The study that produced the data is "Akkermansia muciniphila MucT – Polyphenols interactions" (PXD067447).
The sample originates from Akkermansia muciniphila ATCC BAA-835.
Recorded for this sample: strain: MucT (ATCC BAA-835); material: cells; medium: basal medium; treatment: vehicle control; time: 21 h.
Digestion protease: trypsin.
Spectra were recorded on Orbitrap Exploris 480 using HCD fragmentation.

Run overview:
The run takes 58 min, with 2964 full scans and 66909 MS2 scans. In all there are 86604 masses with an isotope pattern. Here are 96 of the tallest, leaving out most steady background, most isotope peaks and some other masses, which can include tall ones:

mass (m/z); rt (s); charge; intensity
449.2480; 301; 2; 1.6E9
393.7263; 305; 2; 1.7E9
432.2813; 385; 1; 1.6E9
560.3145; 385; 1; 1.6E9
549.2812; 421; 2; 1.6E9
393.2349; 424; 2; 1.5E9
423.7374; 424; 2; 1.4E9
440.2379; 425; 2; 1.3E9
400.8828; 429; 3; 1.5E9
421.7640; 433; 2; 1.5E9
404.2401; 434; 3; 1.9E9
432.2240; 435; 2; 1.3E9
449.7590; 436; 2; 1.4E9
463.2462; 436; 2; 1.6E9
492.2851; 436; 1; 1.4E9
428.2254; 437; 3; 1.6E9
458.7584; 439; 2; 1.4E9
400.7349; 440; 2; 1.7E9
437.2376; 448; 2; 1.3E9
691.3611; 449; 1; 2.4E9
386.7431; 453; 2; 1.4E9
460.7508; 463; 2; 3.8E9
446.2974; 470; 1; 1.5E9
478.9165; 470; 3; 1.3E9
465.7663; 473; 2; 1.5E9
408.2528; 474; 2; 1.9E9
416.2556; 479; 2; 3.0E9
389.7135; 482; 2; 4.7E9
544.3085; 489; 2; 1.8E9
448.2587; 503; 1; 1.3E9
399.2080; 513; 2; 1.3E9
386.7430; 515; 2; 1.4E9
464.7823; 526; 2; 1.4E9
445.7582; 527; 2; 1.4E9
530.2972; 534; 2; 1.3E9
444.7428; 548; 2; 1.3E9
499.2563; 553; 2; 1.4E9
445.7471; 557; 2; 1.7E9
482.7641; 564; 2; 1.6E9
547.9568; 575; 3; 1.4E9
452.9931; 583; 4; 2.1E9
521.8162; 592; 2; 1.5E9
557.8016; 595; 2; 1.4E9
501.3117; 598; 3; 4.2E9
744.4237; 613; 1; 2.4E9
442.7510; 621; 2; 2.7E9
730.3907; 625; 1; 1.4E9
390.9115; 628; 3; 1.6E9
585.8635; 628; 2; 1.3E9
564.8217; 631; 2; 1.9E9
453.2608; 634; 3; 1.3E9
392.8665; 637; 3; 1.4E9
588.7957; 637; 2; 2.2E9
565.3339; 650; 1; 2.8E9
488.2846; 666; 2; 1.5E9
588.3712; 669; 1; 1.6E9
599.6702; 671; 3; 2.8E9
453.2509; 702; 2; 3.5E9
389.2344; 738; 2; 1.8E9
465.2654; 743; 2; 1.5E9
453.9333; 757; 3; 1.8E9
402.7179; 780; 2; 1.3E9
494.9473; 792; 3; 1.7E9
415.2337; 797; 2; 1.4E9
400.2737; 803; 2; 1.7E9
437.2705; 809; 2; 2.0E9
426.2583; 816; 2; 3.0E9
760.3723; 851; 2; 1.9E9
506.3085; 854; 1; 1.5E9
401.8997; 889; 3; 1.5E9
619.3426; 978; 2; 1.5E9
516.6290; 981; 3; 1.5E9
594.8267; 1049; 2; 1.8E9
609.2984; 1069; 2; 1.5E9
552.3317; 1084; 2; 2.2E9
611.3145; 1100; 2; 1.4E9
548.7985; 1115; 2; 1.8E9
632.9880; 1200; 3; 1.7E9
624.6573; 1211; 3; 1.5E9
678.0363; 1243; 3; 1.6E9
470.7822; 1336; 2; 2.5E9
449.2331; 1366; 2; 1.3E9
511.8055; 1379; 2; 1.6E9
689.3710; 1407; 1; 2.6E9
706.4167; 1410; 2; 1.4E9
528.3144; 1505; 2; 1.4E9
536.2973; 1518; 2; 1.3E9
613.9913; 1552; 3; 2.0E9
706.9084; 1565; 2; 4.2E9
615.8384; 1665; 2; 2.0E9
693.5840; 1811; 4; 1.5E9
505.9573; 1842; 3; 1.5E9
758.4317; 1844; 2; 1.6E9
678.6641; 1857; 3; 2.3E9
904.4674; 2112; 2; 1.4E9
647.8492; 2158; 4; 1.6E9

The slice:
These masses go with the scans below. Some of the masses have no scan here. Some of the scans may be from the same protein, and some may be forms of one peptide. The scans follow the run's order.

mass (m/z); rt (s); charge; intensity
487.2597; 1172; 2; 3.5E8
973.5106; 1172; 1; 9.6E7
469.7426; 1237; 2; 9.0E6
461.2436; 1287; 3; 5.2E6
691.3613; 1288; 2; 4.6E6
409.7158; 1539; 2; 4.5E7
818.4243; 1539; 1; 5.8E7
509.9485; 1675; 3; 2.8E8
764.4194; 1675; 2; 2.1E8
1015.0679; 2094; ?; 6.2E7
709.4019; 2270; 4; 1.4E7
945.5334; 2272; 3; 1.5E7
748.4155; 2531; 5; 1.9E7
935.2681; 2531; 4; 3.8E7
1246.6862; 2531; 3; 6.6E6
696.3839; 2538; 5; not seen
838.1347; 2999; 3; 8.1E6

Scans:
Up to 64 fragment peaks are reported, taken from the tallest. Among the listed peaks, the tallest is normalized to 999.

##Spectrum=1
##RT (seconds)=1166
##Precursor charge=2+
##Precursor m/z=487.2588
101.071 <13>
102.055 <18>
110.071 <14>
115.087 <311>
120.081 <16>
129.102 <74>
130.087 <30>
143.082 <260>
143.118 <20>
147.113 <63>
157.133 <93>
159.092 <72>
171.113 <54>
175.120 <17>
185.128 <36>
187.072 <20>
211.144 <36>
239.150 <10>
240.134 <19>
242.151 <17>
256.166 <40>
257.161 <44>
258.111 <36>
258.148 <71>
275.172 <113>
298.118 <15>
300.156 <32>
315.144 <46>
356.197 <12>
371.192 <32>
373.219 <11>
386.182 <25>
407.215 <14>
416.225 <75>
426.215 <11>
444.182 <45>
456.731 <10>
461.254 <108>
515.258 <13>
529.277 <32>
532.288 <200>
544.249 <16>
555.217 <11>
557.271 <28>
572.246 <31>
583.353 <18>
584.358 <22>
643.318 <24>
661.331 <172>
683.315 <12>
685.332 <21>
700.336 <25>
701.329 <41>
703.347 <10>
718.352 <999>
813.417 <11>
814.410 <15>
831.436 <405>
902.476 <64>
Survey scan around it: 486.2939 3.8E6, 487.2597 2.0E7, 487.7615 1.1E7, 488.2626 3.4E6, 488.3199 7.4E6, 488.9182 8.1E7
Labelled peaks: 101.071: imm Q | 102.055: imm E | 115.087: a2 | 129.102: y1-H2O | 130.087: y1-NH3 | 143.082: b2 | 143.118: int LG-CO | 147.113: y1 | 157.133: int AL-CO | 159.092: imm W | 171.113: int LG | 185.128: int AL | 187.072: int GE | 242.151: int ALG | 256.166: b3 | 257.161: y2-H2O | 258.148: y2-NH3 | 275.172: y2 | 300.156: int LGE | 315.144: int WQ | 371.192: int ALGE | 386.182: int AWQ | 407.215: y7-H2O^2+ | 416.225: y7^2+ | 461.254: y3 | 515.258: y4-NH3 | 532.288: y4 | 643.318: y5-H2O | 661.331: y5 | 700.336: y6-H2O | 701.329: y6-NH3 | 718.352: y6 | 814.410: y7-NH3 | 831.436: y7 | 902.476: y8
ID: AALGEAWQK
Confidence: 99%
Protein: Uncharacterized protein (Amuc_0513, B2UNY1)

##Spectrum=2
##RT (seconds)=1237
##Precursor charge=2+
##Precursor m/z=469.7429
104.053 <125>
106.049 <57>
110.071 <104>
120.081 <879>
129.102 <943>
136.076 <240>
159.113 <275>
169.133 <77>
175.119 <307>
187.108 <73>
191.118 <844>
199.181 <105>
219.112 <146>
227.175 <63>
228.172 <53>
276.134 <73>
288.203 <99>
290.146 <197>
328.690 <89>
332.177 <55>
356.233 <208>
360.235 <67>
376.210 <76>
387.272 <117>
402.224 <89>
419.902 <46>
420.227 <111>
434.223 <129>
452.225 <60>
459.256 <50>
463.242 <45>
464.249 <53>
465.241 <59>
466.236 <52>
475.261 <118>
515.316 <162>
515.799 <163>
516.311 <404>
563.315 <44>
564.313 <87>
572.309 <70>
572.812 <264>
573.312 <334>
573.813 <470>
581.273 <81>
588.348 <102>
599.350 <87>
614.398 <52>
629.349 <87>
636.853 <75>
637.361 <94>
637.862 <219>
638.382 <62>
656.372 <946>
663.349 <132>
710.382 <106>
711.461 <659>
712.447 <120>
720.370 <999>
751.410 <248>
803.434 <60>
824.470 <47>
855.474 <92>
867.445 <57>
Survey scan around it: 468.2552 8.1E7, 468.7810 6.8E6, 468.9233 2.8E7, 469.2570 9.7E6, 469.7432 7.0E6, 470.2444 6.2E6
Labelled peaks: 104.053: imm M | 120.081: imm F | 175.119: y1 | 191.118: a2 | 219.112: b2 | 276.134: b3 | 288.203: y2 | 332.177: y5^2+ | 387.272: y3 | 402.224: y7-CH4SO^2+ | 434.223: y7^2+ | 516.311: y4 | 599.350: y5-CH4SO | 656.372: y6-CH4SO | 663.349: y5 | 720.370: y6 | 867.445: y7
ID: AFGM[Oxidation]EVLR
Confidence: 99%
Protein: Uncharacterized protein (Amuc_0513, B2UNY1)

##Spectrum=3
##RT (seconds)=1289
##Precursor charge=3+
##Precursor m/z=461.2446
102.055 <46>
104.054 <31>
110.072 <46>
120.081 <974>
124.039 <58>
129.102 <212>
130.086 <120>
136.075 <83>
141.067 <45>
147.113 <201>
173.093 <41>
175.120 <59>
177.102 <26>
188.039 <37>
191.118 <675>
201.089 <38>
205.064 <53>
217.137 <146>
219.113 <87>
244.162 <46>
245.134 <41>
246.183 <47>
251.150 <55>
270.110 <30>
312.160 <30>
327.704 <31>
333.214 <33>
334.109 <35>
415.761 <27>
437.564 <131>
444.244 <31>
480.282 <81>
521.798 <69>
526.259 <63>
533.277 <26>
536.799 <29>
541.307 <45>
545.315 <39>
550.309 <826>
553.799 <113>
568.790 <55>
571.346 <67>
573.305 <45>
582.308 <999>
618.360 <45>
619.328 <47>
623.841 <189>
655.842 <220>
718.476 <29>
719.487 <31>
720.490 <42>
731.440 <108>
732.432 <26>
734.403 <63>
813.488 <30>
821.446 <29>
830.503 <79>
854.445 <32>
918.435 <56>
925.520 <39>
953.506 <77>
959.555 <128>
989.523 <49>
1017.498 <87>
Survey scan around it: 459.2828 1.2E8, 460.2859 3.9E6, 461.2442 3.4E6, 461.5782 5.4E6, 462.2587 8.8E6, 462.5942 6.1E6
Against scan 2, this peptide measures about 443.24 Da heavier. The peaks in common include scan 2's b2. Shifted by that mass, divided by the ion's charge: that scan's y1 to 618.360 (y5 here), y2 to 731.440 (y6 here), y3 to 830.503 (y7 here), y4 to 959.555 (y8 here), y5^2+ to 553.799 (y9^2+ here).
Labelled peaks: 102.055: imm E | 104.054: imm M | 120.081: imm F | 129.102: y1-H2O | 130.086: y1-NH3 | 147.113: y1 | 191.118: a2 | 205.064: int GM[Oxidation] | 219.113: b2 | 246.183: y2 | 333.214: y3 | 334.109: int GM[Oxidation]E | 415.761: y7^2+ | 437.564: y11^3+ | 444.244: y4-H2O | 480.282: y8^2+ | 521.798: y9-CH4SO^2+ | 550.309: y10-CH4SO^2+ | 553.799: y9^2+ | 573.305: y10-H2O^2+ | 582.308: y10^2+ | 618.360: y5 | 623.841: y11-CH4SO^2+ | 655.842: y11^2+ | 731.440: y6 | 813.488: y7-NH3 | 830.503: y7 | 959.555: y8
ID: AFGM[Oxidation]EVLRESVK
Confidence: 99%
Protein: Uncharacterized protein (Amuc_0513, B2UNY1)

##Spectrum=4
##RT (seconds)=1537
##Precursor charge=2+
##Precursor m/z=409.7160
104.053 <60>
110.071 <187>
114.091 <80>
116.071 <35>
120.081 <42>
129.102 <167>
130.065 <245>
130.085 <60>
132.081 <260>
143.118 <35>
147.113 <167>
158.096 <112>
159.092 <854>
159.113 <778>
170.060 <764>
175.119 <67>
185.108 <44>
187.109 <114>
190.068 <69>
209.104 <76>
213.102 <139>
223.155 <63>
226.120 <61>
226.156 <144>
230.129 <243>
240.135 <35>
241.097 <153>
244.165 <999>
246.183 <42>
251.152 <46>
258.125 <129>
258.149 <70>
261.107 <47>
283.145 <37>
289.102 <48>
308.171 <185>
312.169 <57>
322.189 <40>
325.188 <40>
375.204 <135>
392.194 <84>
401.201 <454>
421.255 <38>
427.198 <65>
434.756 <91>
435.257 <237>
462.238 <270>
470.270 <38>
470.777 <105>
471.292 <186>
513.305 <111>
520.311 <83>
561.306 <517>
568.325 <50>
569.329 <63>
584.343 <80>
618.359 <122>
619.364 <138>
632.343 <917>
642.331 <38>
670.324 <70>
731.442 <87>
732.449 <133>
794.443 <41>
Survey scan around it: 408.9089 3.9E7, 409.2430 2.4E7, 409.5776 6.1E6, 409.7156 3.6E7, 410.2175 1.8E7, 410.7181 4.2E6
Labelled peaks: 104.053: imm M | 129.102: y1-H2O | 130.085: y1-NH3 | 147.113: y1 | 159.092: imm W | 159.113: int VS-CO | 187.109: int VS | 226.156: y2-H2O | 230.129: a2 | 244.165: y2 | 258.125: b2 | 375.204: y3 | 401.201: precursor-NH3^2+ | 462.238: y4 | 561.306: y5 | 632.343: y6
ID: WAVSMPK
Confidence: 99%
Protein: Uncharacterized protein (Amuc_0513, B2UNY1)

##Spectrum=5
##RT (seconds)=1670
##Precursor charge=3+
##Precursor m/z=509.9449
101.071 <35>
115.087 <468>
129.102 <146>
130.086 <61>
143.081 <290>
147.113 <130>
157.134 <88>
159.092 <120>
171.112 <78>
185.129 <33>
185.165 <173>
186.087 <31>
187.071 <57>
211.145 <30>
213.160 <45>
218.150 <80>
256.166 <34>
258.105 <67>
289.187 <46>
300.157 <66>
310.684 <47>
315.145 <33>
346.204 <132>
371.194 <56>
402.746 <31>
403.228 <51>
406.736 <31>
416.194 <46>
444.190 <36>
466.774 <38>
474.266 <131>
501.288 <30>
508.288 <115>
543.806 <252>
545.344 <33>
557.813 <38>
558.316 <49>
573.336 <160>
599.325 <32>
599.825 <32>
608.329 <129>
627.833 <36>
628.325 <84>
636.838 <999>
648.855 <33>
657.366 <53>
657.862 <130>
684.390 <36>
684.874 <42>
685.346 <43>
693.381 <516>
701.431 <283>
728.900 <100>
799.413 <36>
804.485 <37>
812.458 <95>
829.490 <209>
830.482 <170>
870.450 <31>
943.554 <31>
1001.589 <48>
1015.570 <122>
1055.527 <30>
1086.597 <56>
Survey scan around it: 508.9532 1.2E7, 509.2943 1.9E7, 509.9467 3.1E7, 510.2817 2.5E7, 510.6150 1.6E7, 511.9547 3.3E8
Compared with scan 1, the neutral mass is about 554.31 Da heavier. Recurring here: that scan's b2, b3 and y1. Shifted by that mass, divided by the ion's charge: that scan's y2 to 829.490 (y8 here), y3 to 1015.570 (y9 here), y4 to 1086.597 (y10 here), y7^2+ to 693.381 (y13^2+ here).
Labelled peaks: 101.071: imm Q | 115.087: a2 | 129.102: y1-H2O | 130.086: y1-NH3 | 143.081: b2 | 147.113: y1 | 157.134: int AL-CO | 159.092: imm W | 171.112: int LG | 185.129: int AL | 186.087: int AN | 187.071: int GE | 218.150: y2 | 256.166: b3 | 289.187: y3 | 300.157: int LGE | 315.145: int WQ | 371.194: int ALGE | 403.228: y4 | 406.736: y8-NH3^2+ | 444.190: int GEAW | 474.266: y5 | 508.288: y9^2+ | 543.806: y10^2+ | 573.336: y6 | 599.325: y11-H2O^2+ | 599.825: y11-H2O^2+ iso1 | 608.329: y11^2+ | 627.833: y12-H2O^2+ | 628.325: y12-NH3^2+ | 636.838: y12^2+ | 684.874: y13-NH3^2+ | 693.381: y13^2+ | 701.431: y7 | 728.900: y14^2+ | 812.458: y8-NH3 | 829.490: y8 | 1015.570: y9 | 1086.597: y10
ID: AALGEAWQKVANAAK
Confidence: 90%
Protein: Uncharacterized protein (Amuc_0513, B2UNY1)

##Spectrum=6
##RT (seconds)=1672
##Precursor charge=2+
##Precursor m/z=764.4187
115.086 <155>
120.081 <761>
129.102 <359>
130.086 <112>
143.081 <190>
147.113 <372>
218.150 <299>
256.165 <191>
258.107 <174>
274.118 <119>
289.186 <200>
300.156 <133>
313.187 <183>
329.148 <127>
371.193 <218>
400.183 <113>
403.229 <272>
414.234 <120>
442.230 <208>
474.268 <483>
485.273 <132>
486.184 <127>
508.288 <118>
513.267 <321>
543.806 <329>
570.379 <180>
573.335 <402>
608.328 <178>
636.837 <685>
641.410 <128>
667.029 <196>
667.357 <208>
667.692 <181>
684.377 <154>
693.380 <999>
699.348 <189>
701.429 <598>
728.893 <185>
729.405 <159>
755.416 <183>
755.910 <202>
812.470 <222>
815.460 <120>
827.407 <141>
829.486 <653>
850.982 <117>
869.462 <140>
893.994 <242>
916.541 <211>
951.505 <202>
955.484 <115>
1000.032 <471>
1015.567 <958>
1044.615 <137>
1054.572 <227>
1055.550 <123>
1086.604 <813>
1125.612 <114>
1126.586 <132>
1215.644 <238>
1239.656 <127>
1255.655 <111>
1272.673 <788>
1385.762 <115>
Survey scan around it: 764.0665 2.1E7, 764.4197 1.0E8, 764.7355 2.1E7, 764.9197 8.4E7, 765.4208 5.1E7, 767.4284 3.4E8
The same neutral mass as scan 5, in a different charge state and at about the same time. Recurring here: scan 5's y9, y9^2+, y10, y10^2+, y11^2+, y12^2+, y13^2+ and y14^2+.
Labelled peaks: 115.086: a2 | 129.102: y1-H2O | 130.086: y1-NH3 | 143.081: b2 | 147.113: y1 | 218.150: y2 | 256.165: b3 | 258.107: int GEA | 289.186: y3 | 300.156: int LGE | 313.187: b4 | 371.193: int ALGE | 403.229: y4 | 414.234: a5 | 442.230: b5 | 474.268: y5 | 485.273: a6 | 508.288: y9^2+ | 513.267: b6 | 543.806: y10^2+ | 573.335: y6 | 608.328: y11^2+ | 636.837: y12^2+ | 684.377: y13-H2O^2+ | 693.380: y13^2+ | 699.348: b7 | 701.429: y7 | 728.893: y14^2+ | 755.416: precursor-H2O^2+ | 755.910: precursor-NH3^2+ | 812.470: y8-NH3 | 827.407: b8 | 829.486: y8 | 1015.567: y9 | 1054.572: b10 | 1086.604: y10 | 1125.612: b11 | 1215.644: y11 | 1239.656: b12 | 1255.655: y12-NH3 | 1272.673: y12 | 1385.762: y13
ID: AALGEAWQKVANAAK
Confidence: 99%
Protein: Uncharacterized protein (Amuc_0513, B2UNY1)

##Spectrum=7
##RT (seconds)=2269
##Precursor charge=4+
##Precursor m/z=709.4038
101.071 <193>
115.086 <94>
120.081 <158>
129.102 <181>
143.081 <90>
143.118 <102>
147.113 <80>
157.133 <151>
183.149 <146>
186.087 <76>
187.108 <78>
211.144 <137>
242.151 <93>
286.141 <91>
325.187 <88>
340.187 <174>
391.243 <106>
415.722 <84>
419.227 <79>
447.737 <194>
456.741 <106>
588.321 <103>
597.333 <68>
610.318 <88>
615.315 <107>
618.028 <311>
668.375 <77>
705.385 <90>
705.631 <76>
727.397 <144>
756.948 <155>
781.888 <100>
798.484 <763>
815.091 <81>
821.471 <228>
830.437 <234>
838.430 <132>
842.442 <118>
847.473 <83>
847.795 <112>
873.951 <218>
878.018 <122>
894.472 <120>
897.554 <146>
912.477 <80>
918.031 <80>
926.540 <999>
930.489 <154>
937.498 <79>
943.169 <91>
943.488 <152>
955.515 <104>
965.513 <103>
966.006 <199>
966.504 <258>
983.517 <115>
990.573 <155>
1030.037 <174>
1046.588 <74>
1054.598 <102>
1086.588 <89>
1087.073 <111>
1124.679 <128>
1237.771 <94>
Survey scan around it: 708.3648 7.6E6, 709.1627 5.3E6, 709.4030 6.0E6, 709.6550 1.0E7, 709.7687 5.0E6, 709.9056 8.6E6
Labelled peaks: 101.071: imm Q | 120.081: imm F | 129.102: y1-H2O | 147.113: y1 | 183.149: int PL-CO | 186.087: int QG | 187.108: int SV | 211.144: int PL | 242.151: int QL | 325.187: int PVQ | 340.187: int PLE | 419.227: b8-H2O^2+ | 447.737: b9-H2O^2+ | 456.741: b9^2+ | 588.321: b12-H2O^2+ | 597.333: b12^2+ | 610.318: b6-H2O | 615.315: int PLEFQ | 618.028: y16^3+ | 727.397: b7 | 756.948: y13^2+ | 798.484: y7 | 821.471: y14^2+ | 838.430: b8-NH3 | 878.018: y15^2+ | 894.472: b9-H2O | 897.554: y8 | 912.477: b9 | 918.031: y16-NH3^2+ | 926.540: y16^2+ | 955.515: a10 | 965.513: b10-H2O | 983.517: b10 | 990.573: y18^2+ | 1054.598: y19^2+ | 1124.679: y10 | 1237.771: y11
ID: ESVKSPVQGAPLEFQLNLVPVRDALK
Confidence: 90%
Protein: Uncharacterized protein (Amuc_0513, B2UNY1)

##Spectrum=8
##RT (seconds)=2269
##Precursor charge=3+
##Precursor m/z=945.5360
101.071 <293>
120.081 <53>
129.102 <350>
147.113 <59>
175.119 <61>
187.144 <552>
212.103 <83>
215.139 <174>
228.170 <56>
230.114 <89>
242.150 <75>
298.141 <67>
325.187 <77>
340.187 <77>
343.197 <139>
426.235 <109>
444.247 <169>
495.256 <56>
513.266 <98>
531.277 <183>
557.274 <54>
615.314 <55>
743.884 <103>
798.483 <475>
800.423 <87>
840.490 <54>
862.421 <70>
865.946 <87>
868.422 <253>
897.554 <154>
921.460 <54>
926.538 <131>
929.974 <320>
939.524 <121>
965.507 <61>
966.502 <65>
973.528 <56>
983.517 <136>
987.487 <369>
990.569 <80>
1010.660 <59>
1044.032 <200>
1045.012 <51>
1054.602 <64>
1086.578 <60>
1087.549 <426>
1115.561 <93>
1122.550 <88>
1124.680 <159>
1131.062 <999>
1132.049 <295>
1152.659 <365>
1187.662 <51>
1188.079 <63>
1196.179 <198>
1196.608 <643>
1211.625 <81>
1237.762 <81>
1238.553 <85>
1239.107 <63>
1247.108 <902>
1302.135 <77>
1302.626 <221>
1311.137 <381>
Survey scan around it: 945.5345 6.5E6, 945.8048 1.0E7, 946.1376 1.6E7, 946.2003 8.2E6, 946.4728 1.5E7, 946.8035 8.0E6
Same neutral mass as scan 7, in a different charge state and at about the same time. Recurring here: that scan's y1, y7, y8, y10, y11, y16^2+, y18^2+ and y19^2+.
Labelled peaks: 101.071: imm Q | 120.081: imm F | 129.102: y1-H2O | 147.113: y1 | 298.141: b3-H2O | 325.187: int PVQ | 340.187: int PLE | 426.235: b4-H2O | 444.247: b4 | 513.266: b5-H2O | 531.277: b5 | 615.314: int PLEFQ | 798.483: y7 | 840.490: y23^3+ | 897.554: y8 | 926.538: y16^2+ | 939.524: precursor-H2O^3+ | 965.507: b10-H2O | 966.502: b10-H2O iso1 | 983.517: b10 | 990.569: y18^2+ | 1054.602: y19^2+ | 1124.680: y10 | 1152.659: y21^2+ | 1187.662: y22-NH3^2+ | 1196.179: y22^2+ | 1237.762: y11
ID: ESVKSPVQGAPLEFQLNLVPVRDALK
Confidence: 90%
Protein: Uncharacterized protein (Amuc_0513, B2UNY1)

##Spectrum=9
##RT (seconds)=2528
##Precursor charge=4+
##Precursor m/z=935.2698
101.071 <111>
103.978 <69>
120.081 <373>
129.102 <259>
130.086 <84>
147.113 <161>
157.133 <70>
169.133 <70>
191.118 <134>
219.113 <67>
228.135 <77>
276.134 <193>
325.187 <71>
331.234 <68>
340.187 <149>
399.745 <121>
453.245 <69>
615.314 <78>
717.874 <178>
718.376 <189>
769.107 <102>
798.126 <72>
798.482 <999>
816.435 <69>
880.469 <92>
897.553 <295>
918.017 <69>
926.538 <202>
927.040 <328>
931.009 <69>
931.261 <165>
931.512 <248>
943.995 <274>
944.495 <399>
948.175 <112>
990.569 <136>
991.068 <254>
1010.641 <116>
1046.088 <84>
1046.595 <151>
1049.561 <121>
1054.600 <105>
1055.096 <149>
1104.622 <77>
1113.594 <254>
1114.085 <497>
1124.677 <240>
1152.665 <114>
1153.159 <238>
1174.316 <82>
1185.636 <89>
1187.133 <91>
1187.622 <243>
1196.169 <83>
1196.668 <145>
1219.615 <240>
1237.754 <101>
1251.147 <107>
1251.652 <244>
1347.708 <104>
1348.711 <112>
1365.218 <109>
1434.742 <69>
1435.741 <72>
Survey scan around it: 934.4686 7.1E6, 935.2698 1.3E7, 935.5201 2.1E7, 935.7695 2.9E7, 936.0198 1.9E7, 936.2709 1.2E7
Relative to scan 8, the neutral mass is about 903.46 Da heavier. Recurring here: that scan's y8, y10, y11, y16^2+, y18^2+, y19^2+, y21^2+ and y22^2+. Shifted by that mass: scan 8's b4 to 1347.708 (b12 here), b5 to 1434.742 (b13 here).
Labelled peaks: 101.071: imm Q | 120.081: imm F | 129.102: y1-H2O | 130.086: y1-NH3 | 147.113: y1 | 191.118: a2 | 219.113: b2 | 228.135: int VQ | 276.134: b3 | 325.187: int PVQ | 331.234: y3 | 340.187: int PLE | 399.745: y7^2+ | 453.245: int PVQGA | 615.314: int PLEFQ | 717.874: b13^2+ | 718.376: b13^2+ iso1 | 798.482: y7 | 897.553: y8 | 918.017: y16-NH3^2+ | 926.538: y16^2+ | 927.040: y16^2+ iso1 | 931.009: precursor-NH3^4+ | 931.261: precursor-NH3^4+ iso1 | 931.512: precursor-NH3^4+ iso2 | 943.995: b18^2+ | 944.495: b18^2+ iso1 | 990.569: y18^2+ | 991.068: y18^2+ iso1 | 1010.641: y9 | 1046.088: y19-NH3^2+ | 1046.595: y19-NH3^2+ iso1 | 1054.600: y19^2+ | 1055.096: y19^2+ iso1 | 1113.594: b21^2+ | 1124.677: y10 | 1152.665: y21^2+ | 1153.159: y21^2+ iso1 | 1196.169: y22^2+ | 1196.668: y22^2+ iso1 | 1219.615: b11 | 1237.754: y11 | 1251.147: b23^2+ | 1251.652: b23^2+ iso1 | 1347.708: b12 | 1348.711: b12 iso1 | 1434.742: b13 | 1435.741: b13 iso1
ID: AFGMEVLRESVKSPVQGAPLEFQLNLVPVRDALK
Confidence: 99%
Protein: Uncharacterized protein (Amuc_0513, B2UNY1)

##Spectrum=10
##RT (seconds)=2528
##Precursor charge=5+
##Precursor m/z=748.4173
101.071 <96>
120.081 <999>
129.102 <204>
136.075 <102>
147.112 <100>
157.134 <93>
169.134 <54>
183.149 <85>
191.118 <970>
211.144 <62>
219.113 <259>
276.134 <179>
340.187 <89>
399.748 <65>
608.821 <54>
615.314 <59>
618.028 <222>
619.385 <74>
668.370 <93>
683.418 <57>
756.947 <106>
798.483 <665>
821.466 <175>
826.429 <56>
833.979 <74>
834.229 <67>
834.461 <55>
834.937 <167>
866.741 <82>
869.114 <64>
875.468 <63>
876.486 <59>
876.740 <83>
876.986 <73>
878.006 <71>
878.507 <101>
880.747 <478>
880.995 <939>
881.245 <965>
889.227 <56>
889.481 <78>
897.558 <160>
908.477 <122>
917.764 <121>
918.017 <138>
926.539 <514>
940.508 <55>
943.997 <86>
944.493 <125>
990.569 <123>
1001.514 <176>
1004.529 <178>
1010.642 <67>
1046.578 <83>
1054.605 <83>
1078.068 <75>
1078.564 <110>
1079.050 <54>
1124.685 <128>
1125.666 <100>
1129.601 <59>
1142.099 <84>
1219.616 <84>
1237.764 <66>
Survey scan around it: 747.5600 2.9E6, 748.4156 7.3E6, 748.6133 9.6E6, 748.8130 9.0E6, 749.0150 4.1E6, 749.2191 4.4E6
Same neutral mass as scan 9, at another charge and at about the same time. Shared peaks include scan 9's y7^2+, y8, y9, y10, y11, y16^2+, y18^2+ and y19^2+.
Labelled peaks: 101.071: imm Q | 120.081: imm F | 129.102: y1-H2O | 147.112: y1 | 183.149: int PL-CO | 191.118: a2 | 211.144: int PL | 219.113: b2 | 276.134: b3 | 340.187: int PLE | 399.748: y7^2+ | 615.314: int PLEFQ | 618.028: y16^3+ | 619.385: y11^2+ | 683.418: y12^2+ | 756.947: y13^2+ | 798.483: y7 | 821.466: y14^2+ | 878.006: y15^2+ | 878.507: y15^2+ iso1 | 897.558: y8 | 908.477: b17^2+ | 918.017: y16-NH3^2+ | 926.539: y16^2+ | 943.997: b18^2+ | 944.493: b18^2+ iso1 | 990.569: y18^2+ | 1010.642: y9 | 1054.605: y19^2+ | 1124.685: y10 | 1219.616: b11 | 1237.764: y11
ID: AFGMEVLRESVKSPVQGAPLEFQLNLVPVRDALK
Confidence: 99%
Protein: Uncharacterized protein (Amuc_0513, B2UNY1)

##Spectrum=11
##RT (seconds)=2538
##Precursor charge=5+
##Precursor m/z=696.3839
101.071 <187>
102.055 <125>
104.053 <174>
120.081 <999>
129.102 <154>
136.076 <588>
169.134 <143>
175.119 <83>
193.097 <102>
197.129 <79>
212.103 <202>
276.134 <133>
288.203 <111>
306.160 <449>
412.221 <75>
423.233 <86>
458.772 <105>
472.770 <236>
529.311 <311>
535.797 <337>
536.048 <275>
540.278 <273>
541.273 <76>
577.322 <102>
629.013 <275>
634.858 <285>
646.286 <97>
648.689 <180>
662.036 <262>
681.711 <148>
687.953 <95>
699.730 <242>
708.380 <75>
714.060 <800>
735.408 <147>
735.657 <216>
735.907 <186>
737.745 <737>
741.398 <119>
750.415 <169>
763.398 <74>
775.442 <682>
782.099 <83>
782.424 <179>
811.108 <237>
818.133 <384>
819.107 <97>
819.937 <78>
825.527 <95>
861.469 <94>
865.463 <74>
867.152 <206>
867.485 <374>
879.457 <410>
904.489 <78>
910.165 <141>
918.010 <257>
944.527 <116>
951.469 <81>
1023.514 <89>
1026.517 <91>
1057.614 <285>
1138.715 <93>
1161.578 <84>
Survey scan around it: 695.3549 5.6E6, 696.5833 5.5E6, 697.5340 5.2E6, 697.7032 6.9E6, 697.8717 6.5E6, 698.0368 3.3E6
Labelled peaks: 101.071: imm Q | 102.055: imm E | 120.081: imm F | 175.119: y1 | 288.203: y2 | 412.221: b4 | 540.278: b6 | 629.013: y17^3+ | 662.036: y18^3+ | 699.730: y19^3+ | 737.745: y20^3+ | 750.415: b8 | 775.442: y21^3+ | 818.133: y22^3+ | 867.152: y23^3+ | 867.485: y23^3+ iso1 | 879.457: b9 | 910.165: y24^3+ | 1026.517: b10
ID: SPVQGAPLEFQLNLVPVRDALKSAAESSRELR
Confidence: 90%
Protein: Uncharacterized protein (Amuc_0513, B2UNY1)

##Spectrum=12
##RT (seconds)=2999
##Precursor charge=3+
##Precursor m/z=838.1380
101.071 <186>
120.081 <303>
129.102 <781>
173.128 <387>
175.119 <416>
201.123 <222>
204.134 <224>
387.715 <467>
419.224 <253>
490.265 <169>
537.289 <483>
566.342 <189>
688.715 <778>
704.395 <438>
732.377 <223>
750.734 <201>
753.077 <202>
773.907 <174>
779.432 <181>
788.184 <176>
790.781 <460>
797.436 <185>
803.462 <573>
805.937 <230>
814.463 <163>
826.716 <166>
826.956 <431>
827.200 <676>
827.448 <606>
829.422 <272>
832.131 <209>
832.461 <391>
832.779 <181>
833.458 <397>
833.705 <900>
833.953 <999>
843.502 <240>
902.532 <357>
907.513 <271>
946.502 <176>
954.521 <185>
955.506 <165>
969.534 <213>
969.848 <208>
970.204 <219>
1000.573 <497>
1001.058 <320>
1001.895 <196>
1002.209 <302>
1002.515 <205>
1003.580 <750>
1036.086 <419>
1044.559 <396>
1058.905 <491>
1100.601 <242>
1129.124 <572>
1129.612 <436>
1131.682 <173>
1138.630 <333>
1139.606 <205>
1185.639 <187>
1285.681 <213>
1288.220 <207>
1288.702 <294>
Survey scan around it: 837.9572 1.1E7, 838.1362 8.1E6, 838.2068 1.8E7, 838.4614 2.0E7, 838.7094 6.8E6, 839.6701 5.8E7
Against scan 6, the neutral mass is about 984.57 Da heavier. Moved by the same mass, divided by the ion's charge: that scan's y1 to 1131.682 (y11 here), y9^2+ to 1000.573 (y19^2+ here), y10^2+ to 1036.086 (y20^2+ here), y11^2+ to 1100.601 (y21^2+ here), y12^2+ to 1129.124 (y22^2+ here).
Labelled peaks: 101.071: imm Q | 129.102: y1-H2O | 204.134: y2 | 419.224: y4 | 490.265: y5 | 566.342: y11^2+ | 704.395: y7 | 790.781: y23^3+ | 797.436: b16-NH3^2+ | 803.462: y8 | 805.937: b16^2+ | 832.131: precursor-H2O^3+ | 832.461: precursor-NH3^3+ | 843.502: y17^2+ | 902.532: y9 | 955.506: b9 | 1000.573: y19^2+ | 1003.580: y10 | 1036.086: y20^2+ | 1100.601: y21^2+ | 1129.124: y22^2+ | 1131.682: y11
ID: AALGEAWQKVANAAKTVVTLASQGK
Confidence: 99%
Protein: Uncharacterized protein (Amuc_0513, B2UNY1)

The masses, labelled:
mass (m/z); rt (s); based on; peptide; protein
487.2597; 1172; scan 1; AALGEAWQK; Uncharacterized protein (B2UNY1)
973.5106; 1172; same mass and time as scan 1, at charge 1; AALGEAWQK; Uncharacterized protein (B2UNY1)
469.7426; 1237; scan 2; AFGM[Oxidation]EVLR; Uncharacterized protein (B2UNY1)
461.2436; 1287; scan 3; AFGM[Oxidation]EVLRESVK; Uncharacterized protein (B2UNY1)
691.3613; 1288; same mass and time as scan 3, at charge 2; AFGM[Oxidation]EVLRESVK; Uncharacterized protein (B2UNY1)
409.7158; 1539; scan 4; WAVSMPK; Uncharacterized protein (B2UNY1)
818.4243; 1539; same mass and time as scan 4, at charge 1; WAVSMPK; Uncharacterized protein (B2UNY1)
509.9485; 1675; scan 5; AALGEAWQKVANAAK; Uncharacterized protein (B2UNY1)
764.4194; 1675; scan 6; AALGEAWQKVANAAK; Uncharacterized protein (B2UNY1)
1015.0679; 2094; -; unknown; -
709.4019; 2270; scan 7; ESVKSPVQGAPLEFQLNLVPVRDALK; Uncharacterized protein (B2UNY1)
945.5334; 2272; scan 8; ESVKSPVQGAPLEFQLNLVPVRDALK; Uncharacterized protein (B2UNY1)
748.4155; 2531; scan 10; AFGMEVLRESVKSPVQGAPLEFQLNLVPVRDALK; Uncharacterized protein (B2UNY1)
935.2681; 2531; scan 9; AFGMEVLRESVKSPVQGAPLEFQLNLVPVRDALK; Uncharacterized protein (B2UNY1)
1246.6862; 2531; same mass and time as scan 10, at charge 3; AFGMEVLRESVKSPVQGAPLEFQLNLVPVRDALK; Uncharacterized protein (B2UNY1)
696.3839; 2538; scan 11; SPVQGAPLEFQLNLVPVRDALKSAAESSRELR; Uncharacterized protein (B2UNY1)
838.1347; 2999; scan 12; AALGEAWQKVANAAKTVVTLASQGK; Uncharacterized protein (B2UNY1)

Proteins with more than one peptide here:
- Scans 1, 2, 3, 4, 5, 6, 7, 8, 9, 10, 11 and 12: 9 peptides of Uncharacterized protein (Amuc_0513, B2UNY1). These scans cover residues 581-605 and 644-694 of its 733 residues.